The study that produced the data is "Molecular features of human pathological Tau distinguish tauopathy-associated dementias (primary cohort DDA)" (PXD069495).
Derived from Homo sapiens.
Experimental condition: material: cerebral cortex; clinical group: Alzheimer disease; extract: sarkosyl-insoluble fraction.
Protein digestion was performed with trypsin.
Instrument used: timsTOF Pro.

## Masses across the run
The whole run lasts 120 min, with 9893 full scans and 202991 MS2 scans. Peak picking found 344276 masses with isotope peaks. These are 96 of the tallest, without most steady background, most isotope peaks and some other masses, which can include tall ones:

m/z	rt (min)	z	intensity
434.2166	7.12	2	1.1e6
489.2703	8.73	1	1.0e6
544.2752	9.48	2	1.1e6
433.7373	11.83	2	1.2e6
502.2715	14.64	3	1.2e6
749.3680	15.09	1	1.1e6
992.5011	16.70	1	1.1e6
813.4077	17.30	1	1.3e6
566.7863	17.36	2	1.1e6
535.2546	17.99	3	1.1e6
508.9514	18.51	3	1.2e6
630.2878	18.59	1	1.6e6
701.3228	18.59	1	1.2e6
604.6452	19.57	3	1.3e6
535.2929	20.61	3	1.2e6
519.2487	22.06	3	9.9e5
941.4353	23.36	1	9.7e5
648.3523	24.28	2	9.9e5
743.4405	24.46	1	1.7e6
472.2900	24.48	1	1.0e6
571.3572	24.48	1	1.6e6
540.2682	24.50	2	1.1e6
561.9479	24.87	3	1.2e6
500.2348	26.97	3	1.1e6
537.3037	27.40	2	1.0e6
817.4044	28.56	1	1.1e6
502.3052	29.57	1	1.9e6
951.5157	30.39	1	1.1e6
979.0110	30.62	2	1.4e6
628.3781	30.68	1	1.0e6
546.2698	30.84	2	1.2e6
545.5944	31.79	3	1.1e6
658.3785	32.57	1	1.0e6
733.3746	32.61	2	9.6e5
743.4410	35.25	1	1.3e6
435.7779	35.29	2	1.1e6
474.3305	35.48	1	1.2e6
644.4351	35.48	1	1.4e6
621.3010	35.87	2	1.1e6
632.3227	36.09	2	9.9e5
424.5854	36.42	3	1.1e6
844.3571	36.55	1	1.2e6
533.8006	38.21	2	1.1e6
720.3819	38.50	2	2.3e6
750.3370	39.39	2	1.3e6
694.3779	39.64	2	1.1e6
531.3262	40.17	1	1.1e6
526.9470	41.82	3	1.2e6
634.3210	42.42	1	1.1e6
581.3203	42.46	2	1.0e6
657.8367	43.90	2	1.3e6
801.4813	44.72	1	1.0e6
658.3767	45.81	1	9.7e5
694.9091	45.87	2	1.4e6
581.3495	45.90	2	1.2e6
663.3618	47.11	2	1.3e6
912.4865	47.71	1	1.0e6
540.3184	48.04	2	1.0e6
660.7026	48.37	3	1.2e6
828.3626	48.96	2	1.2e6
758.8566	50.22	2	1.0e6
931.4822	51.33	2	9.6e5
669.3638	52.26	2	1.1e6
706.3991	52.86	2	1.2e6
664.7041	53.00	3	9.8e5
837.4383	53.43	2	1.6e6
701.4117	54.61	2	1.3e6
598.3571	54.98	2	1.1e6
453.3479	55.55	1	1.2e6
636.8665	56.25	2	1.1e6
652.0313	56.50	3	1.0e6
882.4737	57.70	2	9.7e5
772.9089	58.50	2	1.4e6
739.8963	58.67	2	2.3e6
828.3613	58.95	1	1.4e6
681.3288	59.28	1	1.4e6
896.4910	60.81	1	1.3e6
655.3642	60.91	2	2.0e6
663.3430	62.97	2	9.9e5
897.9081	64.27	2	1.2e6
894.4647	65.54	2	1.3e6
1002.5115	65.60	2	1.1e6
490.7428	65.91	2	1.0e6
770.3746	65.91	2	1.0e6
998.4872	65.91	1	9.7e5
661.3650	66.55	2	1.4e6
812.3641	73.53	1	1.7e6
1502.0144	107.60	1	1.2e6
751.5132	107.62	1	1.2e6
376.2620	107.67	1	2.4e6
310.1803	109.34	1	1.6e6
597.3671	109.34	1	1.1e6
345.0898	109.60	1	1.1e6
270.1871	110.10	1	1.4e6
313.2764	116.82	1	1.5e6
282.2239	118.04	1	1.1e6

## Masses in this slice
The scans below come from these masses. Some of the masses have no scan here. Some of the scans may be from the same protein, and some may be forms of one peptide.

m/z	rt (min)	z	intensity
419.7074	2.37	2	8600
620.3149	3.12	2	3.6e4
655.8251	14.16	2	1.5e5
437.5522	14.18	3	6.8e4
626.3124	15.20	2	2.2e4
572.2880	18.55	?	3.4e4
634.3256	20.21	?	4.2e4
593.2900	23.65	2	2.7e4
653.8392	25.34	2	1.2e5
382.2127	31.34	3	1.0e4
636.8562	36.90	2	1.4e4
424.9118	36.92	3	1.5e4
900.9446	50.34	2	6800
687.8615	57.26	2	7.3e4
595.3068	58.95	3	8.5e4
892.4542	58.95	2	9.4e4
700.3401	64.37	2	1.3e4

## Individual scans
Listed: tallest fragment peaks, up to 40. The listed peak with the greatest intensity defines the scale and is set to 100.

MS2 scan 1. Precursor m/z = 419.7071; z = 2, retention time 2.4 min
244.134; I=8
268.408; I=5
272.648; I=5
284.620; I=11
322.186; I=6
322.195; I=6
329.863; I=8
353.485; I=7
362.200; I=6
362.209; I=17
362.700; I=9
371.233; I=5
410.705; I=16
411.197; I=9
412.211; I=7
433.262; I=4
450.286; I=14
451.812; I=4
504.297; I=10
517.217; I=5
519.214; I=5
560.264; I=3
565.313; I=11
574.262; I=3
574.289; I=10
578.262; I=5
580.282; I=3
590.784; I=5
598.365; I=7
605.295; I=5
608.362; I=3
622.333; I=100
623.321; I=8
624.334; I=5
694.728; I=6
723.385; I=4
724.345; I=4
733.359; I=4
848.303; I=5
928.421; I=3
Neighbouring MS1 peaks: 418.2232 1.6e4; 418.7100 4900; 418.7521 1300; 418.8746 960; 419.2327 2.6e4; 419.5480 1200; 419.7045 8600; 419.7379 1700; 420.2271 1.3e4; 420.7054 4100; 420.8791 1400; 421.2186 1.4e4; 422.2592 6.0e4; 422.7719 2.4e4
Assigned peaks: 322.186 [y2]; 450.286 [y3]; 565.313 [y4]; 622.333 [y5]; 723.385 [y6]; 362.200 [y6++]; 517.217 [b5]; 433.262 [y3-NH3]; 605.295 [y5-NH3]; 410.705 [parent-H2O++]; 411.197 [parent-NH3++]
Putative peptide: DTGDKFR, probability 0.99
Protein: Spectrin beta chain, non-erythrocytic 1 (SPTBN1, Q01082)

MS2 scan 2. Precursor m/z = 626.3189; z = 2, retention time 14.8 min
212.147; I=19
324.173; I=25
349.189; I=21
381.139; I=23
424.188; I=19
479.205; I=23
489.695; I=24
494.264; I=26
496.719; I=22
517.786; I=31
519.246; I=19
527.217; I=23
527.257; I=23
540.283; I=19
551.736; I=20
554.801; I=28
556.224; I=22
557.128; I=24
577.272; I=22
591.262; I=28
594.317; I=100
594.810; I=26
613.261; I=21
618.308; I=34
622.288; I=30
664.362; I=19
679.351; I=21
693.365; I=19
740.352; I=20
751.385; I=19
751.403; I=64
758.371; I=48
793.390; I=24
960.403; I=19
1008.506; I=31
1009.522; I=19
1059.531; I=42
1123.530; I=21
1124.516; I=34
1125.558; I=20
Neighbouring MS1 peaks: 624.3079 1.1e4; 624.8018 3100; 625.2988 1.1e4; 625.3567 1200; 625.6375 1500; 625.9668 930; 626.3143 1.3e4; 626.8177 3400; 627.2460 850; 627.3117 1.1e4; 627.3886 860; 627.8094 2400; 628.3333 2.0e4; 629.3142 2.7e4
Assigned peaks: 494.264 [y4]; 664.362 [y6]; 751.403 [y7]; 1008.506 [y9]; 1123.530 [y10]; 758.371 [b7]; 496.719 [b9++]; 324.173 [y6-NH3++]; 1059.531 [y10-CH4SO]; 740.352 [b7-H2O]; 594.317 [parent-CH4SO++]
Putative peptide: KDEQSAVSM[+15.9949]LK, probability 0.99
Protein: Spectrin beta chain, non-erythrocytic 1 (SPTBN1, Q01082)

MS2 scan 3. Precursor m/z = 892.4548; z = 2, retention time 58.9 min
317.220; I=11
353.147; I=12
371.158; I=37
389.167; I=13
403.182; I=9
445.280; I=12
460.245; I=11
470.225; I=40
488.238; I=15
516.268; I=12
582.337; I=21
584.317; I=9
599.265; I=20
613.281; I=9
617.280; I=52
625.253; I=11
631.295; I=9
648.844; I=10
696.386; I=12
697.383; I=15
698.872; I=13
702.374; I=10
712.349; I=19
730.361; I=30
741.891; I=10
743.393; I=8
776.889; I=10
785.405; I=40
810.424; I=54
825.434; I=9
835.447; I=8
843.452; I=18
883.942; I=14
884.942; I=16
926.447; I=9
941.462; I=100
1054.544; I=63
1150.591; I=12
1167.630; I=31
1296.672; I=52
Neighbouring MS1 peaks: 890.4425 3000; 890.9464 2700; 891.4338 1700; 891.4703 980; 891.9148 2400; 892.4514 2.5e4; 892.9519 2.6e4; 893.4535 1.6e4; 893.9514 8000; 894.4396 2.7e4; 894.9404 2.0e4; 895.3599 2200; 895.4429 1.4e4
Assigned peaks: 317.220 [y3]; 445.280 [y4]; 582.337 [y5]; 696.386 [y6]; 810.424 [y7]; 941.462 [y8]; 1054.544 [y9]; 1167.630 [y10]; 584.317 [y10++]; 1296.672 [y11]; 648.844 [y11++]; 741.891 [y13++]; 785.405 [y14++]; 389.167 [b4]; 488.238 [b5]; 617.280 [b6]; 730.361 [b7]; 843.452 [b8]; 1150.591 [y10-NH3]; 776.889 [y14-NH3++]; 371.158 [b4-H2O]; 470.225 [b5-H2O]; 599.265 [b6-H2O]; 712.349 [b7-H2O]; 825.434 [b8-H2O]; 883.942 [parent-NH3++]; 403.182 [int(SSVE)]
Putative peptide: DVSSVELLMNNHQGIK, probability 0.99
Protein: Spectrin beta chain, non-erythrocytic 1 (SPTBN1, Q01082)

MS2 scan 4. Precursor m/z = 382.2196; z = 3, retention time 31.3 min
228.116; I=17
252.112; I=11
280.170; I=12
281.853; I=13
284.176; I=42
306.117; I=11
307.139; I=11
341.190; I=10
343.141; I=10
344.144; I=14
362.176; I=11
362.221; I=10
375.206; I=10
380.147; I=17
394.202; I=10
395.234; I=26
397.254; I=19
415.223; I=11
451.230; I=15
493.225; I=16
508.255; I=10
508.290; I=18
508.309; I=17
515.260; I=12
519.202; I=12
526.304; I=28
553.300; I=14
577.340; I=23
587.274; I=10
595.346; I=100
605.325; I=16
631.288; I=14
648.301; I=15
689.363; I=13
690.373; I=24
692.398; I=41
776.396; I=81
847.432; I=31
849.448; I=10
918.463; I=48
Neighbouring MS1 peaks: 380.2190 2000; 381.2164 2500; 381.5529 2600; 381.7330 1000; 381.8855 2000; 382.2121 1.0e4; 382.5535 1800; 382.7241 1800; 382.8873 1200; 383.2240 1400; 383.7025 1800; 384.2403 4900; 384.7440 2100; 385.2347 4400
Assigned peaks: 284.176 [y2]; 397.254 [y3]; 526.304 [y4]; 689.363 [y5]; 776.396 [y6]; 847.432 [y7]; 918.463 [y8]; 508.290 [y4-H2O]; 451.230 [y8-NH3++]; 380.147 [int(SYE)]
Putative peptide: ILAASYELHK, probability 0.99
Protein: Spectrin beta chain, non-erythrocytic 1 (SPTBN1, Q01082)

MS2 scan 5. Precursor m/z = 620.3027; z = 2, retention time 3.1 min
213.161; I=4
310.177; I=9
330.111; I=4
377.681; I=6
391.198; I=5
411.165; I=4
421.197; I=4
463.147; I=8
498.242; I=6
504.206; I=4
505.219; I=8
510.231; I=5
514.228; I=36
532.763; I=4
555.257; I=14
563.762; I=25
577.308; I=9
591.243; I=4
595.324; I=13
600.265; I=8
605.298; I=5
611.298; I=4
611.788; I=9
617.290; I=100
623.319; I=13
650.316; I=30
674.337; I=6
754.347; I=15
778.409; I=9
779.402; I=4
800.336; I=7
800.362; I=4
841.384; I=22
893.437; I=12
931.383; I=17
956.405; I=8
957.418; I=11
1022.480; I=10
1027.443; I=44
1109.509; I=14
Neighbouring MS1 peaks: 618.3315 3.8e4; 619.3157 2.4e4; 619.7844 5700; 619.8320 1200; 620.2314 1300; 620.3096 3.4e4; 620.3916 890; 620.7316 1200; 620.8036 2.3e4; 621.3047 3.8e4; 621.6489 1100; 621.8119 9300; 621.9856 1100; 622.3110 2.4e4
Assigned peaks: 391.198 [y3]; 617.290 [y5]; 754.347 [y6]; 377.681 [y6++]; 841.384 [y7]; 421.197 [y7++]; 956.405 [y8]; 1027.443 [y9]; 514.228 [y9++]; 563.762 [y10++]; 213.161 [b2]; 623.319 [b6]; 600.265 [y5-NH3]; 505.219 [y9-H2O++]; 555.257 [y10-NH3++]; 605.298 [b6-H2O]; 595.324 [a6]; 611.298 [parent-H2O++]; 611.788 [parent-NH3++]; 411.165 [int(ADSH)]
Putative peptide: LVADSHPESER, probability 0.99
Protein: Spectrin beta chain, non-erythrocytic 1 (SPTBN1, Q01082)

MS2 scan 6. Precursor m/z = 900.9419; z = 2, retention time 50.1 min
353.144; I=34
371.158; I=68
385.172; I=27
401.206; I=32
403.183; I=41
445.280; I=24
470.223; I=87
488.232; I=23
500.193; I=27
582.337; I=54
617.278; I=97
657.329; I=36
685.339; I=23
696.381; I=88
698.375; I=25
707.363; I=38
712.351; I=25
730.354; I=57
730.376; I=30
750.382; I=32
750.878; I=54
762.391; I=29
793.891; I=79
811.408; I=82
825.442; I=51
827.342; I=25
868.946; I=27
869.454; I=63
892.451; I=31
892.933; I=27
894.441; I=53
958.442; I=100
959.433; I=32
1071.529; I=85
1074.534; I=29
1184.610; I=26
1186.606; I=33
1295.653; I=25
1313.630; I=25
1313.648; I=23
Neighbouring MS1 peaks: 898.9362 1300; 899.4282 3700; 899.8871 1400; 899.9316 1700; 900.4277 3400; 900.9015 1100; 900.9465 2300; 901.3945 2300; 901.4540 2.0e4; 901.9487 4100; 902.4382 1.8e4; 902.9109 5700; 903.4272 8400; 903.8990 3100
Against scan 3, the neutral mass is about 16.97 Da heavier. The peaks in common include that scan's b5, b6, b7, y4, y5 and y6. Moved by the same mass, divided by the ion's charge: that scan's y8 to 958.442, y9 to 1071.529, y10 to 1184.610, y11 to 1313.648, y11++ to 657.329.
Assigned peaks: 445.280 [y4]; 582.337 [y5]; 696.381 [y6]; 811.408 [y7]; 958.442 [y8]; 1071.529 [y9]; 1184.610 [y10]; 1313.648 [y11]; 657.329 [y11++]; 750.382 [y13++]; 793.891 [y14++]; 488.232 [b5]; 617.278 [b6]; 730.354 [b7]; 894.441 [y8-CH4SO]; 1295.653 [y11-H2O]; 371.158 [b4-H2O]; 470.223 [b5-H2O]; 712.351 [b7-H2O]; 825.442 [b8-H2O]; 868.946 [parent-CH4SO++]; 403.183 [int(SSVE)]; 750.878 [y13++ M+1]
Putative peptide: DVSSVELLM[+15.9949]N[+0.9840]NHQGIK, probability 0.90 or DVSSVELLM[+15.9949]NN[+0.9840]HQGIK, probability 0.10
The site of the modification is ambiguous.
Protein: Spectrin beta chain, non-erythrocytic 1 (SPTBN1, Q01082)

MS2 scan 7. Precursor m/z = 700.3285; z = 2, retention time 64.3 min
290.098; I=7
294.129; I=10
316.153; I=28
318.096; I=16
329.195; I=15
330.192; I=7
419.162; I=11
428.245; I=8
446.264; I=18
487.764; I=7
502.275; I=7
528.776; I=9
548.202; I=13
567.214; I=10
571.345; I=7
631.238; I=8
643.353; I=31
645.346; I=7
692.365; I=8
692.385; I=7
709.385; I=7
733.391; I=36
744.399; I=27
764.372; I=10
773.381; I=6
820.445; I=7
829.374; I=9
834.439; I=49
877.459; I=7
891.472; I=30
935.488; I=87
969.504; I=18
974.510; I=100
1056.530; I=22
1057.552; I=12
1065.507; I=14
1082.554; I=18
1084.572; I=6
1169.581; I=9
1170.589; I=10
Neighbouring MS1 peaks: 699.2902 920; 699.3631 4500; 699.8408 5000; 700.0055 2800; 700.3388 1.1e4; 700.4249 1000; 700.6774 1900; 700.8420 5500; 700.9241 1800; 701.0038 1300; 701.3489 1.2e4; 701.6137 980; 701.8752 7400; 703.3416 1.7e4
Assigned peaks: 446.264 [y4]; 733.391 [y6]; 834.439 [y7]; 935.488 [y8]; 1082.554 [y9]; 1169.581 [y10]; 318.096 [b3]; 428.245 [y4-H2O]; 548.202 [b5-H2O]; 290.098 [a3]; 1170.589 [y10 M+1]
Putative peptide: N[+0.9840]DSFTTC[+71.0371]IELGK, probability 0.95
Protein: Spectrin beta chain, non-erythrocytic 1 (SPTBN1, Q01082)

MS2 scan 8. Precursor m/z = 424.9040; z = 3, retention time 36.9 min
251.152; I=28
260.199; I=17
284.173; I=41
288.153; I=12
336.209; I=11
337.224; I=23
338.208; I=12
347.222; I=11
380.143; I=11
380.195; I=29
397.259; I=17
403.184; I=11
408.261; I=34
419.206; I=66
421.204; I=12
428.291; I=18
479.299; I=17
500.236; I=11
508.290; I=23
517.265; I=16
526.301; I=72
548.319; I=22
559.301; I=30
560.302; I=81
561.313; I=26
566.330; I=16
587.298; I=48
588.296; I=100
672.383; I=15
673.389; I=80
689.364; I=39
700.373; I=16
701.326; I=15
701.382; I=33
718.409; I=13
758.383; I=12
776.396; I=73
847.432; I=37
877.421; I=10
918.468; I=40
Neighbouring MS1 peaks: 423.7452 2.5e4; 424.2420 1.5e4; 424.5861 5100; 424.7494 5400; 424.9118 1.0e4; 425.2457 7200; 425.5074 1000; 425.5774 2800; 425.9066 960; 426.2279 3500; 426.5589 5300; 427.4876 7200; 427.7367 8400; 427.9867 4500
Against scan 4, this peptide measures about 128.05 Da heavier. Recurring here: that scan's y2, y3, y4, y5, y6, y7 and y8.
Assigned peaks: 284.173 [y2]; 397.259 [y3]; 526.301 [y4]; 689.364 [y5]; 776.396 [y6]; 847.432 [y7]; 918.468 [y8]; 508.290 [y4-H2O]; 758.383 [y6-H2O]; 337.224 [b3-H2O]; 338.208 [b3-NH3]; 408.261 [b4-H2O]; 479.299 [b5-H2O]; 566.330 [b6-H2O]; 380.195 [int(ELH)]
Putative peptide: QILAASYELHK, probability 0.99
Protein: Spectrin beta chain, non-erythrocytic 1 (SPTBN1, Q01082)

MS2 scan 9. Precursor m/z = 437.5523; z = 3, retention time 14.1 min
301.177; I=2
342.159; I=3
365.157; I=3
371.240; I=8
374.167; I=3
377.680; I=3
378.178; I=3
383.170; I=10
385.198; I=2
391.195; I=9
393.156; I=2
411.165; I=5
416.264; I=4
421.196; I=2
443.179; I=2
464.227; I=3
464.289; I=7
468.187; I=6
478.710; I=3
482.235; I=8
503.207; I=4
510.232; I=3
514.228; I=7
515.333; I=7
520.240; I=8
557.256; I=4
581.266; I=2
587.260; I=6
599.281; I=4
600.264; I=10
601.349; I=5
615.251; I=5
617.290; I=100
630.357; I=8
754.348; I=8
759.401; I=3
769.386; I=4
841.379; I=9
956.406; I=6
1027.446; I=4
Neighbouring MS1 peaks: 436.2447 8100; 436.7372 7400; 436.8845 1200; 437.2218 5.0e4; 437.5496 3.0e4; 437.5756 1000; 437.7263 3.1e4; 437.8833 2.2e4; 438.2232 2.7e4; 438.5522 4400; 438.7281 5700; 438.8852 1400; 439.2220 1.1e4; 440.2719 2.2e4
Against scan 5, this peptide measures about 71.04 Da heavier. Recurring here: scan 5's y5, y6, y6++, y7, y7++, y8, y9 and y9++.
Assigned peaks: 391.195 [y3]; 520.240 [y4]; 617.290 [y5]; 754.348 [y6]; 377.680 [y6++]; 841.379 [y7]; 421.196 [y7++]; 956.406 [y8]; 478.710 [y8++]; 1027.446 [y9]; 514.228 [y9++]; 374.167 [y3-NH3]; 503.207 [y4-NH3]; 599.281 [y5-H2O]; 600.264 [y5-NH3]; 411.165 [int(ADSH)]; 443.179 [int(PESE)]
Putative peptide: ALVADSHPESER, probability 0.99
Protein: Spectrin beta chain, non-erythrocytic 1 (SPTBN1, Q01082)

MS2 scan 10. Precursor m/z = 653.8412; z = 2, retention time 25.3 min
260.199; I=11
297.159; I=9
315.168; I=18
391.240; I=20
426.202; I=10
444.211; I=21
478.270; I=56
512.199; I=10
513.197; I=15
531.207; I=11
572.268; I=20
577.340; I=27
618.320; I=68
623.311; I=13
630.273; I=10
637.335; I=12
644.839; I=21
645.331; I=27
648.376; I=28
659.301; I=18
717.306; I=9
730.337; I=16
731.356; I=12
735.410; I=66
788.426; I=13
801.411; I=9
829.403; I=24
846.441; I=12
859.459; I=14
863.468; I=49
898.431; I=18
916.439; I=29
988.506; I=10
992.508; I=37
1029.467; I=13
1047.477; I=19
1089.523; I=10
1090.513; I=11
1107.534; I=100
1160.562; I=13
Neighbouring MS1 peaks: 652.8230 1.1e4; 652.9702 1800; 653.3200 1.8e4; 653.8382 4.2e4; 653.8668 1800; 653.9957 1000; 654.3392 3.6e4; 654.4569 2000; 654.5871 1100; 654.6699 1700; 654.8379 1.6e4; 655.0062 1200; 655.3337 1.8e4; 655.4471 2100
Assigned peaks: 260.199 [y2]; 391.240 [y3]; 478.270 [y4]; 577.340 [y5]; 648.376 [y6]; 735.410 [y7]; 863.468 [y8]; 992.508 [y9]; 1107.534 [y10]; 618.320 [y11++]; 315.168 [b3]; 444.211 [b4]; 572.268 [b5]; 659.301 [b6]; 730.337 [b7]; 829.403 [b8]; 916.439 [b9]; 1047.477 [b10]; 1160.562 [b11]; 846.441 [y8-NH3]; 1089.523 [y10-H2O]; 1090.513 [y10-NH3]; 297.159 [b3-H2O]; 426.202 [b4-H2O]; 898.431 [b9-H2O]; 1029.467 [b10-H2O]; 801.411 [a8]; 644.839 [parent-H2O++]; 645.331 [parent-NH3++]
Putative peptide: AKDEQSAVSMLK, probability 0.99
Protein: Spectrin beta chain, non-erythrocytic 1 (SPTBN1, Q01082)

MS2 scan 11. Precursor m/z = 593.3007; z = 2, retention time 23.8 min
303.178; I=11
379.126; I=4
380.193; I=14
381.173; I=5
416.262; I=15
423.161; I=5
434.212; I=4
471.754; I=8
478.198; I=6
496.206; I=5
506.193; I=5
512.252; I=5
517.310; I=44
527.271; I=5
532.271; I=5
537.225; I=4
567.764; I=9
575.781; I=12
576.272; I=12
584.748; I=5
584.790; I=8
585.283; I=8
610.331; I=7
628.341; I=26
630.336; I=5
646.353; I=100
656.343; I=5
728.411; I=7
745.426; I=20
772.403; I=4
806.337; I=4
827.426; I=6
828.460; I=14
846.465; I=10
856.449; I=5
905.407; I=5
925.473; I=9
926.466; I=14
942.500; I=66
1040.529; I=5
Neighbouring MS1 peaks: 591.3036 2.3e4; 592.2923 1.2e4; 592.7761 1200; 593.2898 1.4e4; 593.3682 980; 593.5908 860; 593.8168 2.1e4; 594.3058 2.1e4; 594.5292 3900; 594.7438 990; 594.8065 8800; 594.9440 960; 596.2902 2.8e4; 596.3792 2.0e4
Assigned peaks: 303.178 [y2]; 416.262 [y3]; 517.310 [y4]; 646.353 [y5]; 745.426 [y6]; 828.460 [y7]; 942.500 [y8]; 471.754 [y8++]; 628.341 [y5-H2O]; 925.473 [y8-NH3]; 527.271 [y9-NH3++]; 423.161 [b4-H2O]; 584.790 [parent-NH3++]
Putative peptide: DQNT[-18.0106]VETLQR, probability 0.90
Protein: Spectrin beta chain, non-erythrocytic 1 (SPTBN1, Q01082)

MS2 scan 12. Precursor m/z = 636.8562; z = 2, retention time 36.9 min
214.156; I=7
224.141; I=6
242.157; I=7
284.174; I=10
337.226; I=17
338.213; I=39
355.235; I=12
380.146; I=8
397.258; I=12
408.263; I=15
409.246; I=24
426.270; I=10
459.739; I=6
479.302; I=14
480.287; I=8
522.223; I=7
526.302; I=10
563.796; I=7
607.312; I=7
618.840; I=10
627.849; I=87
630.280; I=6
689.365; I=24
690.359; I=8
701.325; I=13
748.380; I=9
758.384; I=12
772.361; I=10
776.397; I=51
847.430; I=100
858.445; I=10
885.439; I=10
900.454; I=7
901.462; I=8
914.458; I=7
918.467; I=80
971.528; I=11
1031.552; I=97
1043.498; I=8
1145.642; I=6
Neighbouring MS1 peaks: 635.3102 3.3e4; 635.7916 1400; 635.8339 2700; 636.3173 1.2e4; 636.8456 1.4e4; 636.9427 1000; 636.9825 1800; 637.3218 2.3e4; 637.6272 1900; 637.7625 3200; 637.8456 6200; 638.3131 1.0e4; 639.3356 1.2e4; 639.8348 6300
Same neutral mass as scan 8, in a different charge state and at about the same time. Shared peaks include scan 8's y2, y3, y4, y5, y6, y7 and y8.
Assigned peaks: 284.174 [y2]; 397.258 [y3]; 526.302 [y4]; 689.365 [y5]; 776.397 [y6]; 847.430 [y7]; 918.467 [y8]; 459.739 [y8++]; 1031.552 [y9]; 355.235 [b3]; 426.270 [b4]; 563.796 [b10++]; 758.384 [y6-H2O]; 900.454 [y8-H2O]; 224.141 [b2-H2O]; 337.226 [b3-H2O]; 338.213 [b3-NH3]; 408.263 [b4-H2O]; 409.246 [b4-NH3]; 479.302 [b5-H2O]; 480.287 [b5-NH3]; 858.445 [b8-H2O]; 971.528 [b9-H2O]; 214.156 [a2]; 627.849 [parent-H2O++]; 380.146 [int(SYE)]; 901.462 [y8-H2O M+1]
Putative peptide: QILAASYELHK, probability 0.99
Protein: Spectrin beta chain, non-erythrocytic 1 (SPTBN1, Q01082)

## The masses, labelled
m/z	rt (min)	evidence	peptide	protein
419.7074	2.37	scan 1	DTGDKFR	SPTBN1
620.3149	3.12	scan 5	LVADSHPESER	SPTBN1
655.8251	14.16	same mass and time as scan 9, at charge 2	ALVADSHPESER	SPTBN1
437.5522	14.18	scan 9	ALVADSHPESER	SPTBN1
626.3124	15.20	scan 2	KDEQSAVSM[+15.9949]LK	SPTBN1
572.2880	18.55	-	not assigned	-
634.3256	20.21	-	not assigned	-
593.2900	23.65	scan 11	DQNT[-18.0106]VETLQR	SPTBN1
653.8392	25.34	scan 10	AKDEQSAVSMLK	SPTBN1
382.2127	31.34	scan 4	ILAASYELHK	SPTBN1
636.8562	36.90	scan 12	QILAASYELHK	SPTBN1
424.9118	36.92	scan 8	QILAASYELHK	SPTBN1
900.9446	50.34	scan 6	DVSSVELLM[+15.9949]N[+0.9840]NHQGIK (site uncertain)	SPTBN1
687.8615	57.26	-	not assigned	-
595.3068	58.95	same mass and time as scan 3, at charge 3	DVSSVELLMNNHQGIK	SPTBN1
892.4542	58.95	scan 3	DVSSVELLMNNHQGIK	SPTBN1
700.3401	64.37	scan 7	N[+0.9840]DSFTTC[+71.0371]IELGK	SPTBN1

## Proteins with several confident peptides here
- Scans 1, 2, 3, 4, 5, 6, 7, 8, 9, 10, 11 and 12: 10 peptides of Spectrin beta chain, non-erythrocytic 1 (SPTBN1, Q01082). These scans cover residues 1621-1632, 1657-1668, 1799-1809, 1835-1844, 1909-1915, 1942-1957 and 1964-1975 of its 2364 residues.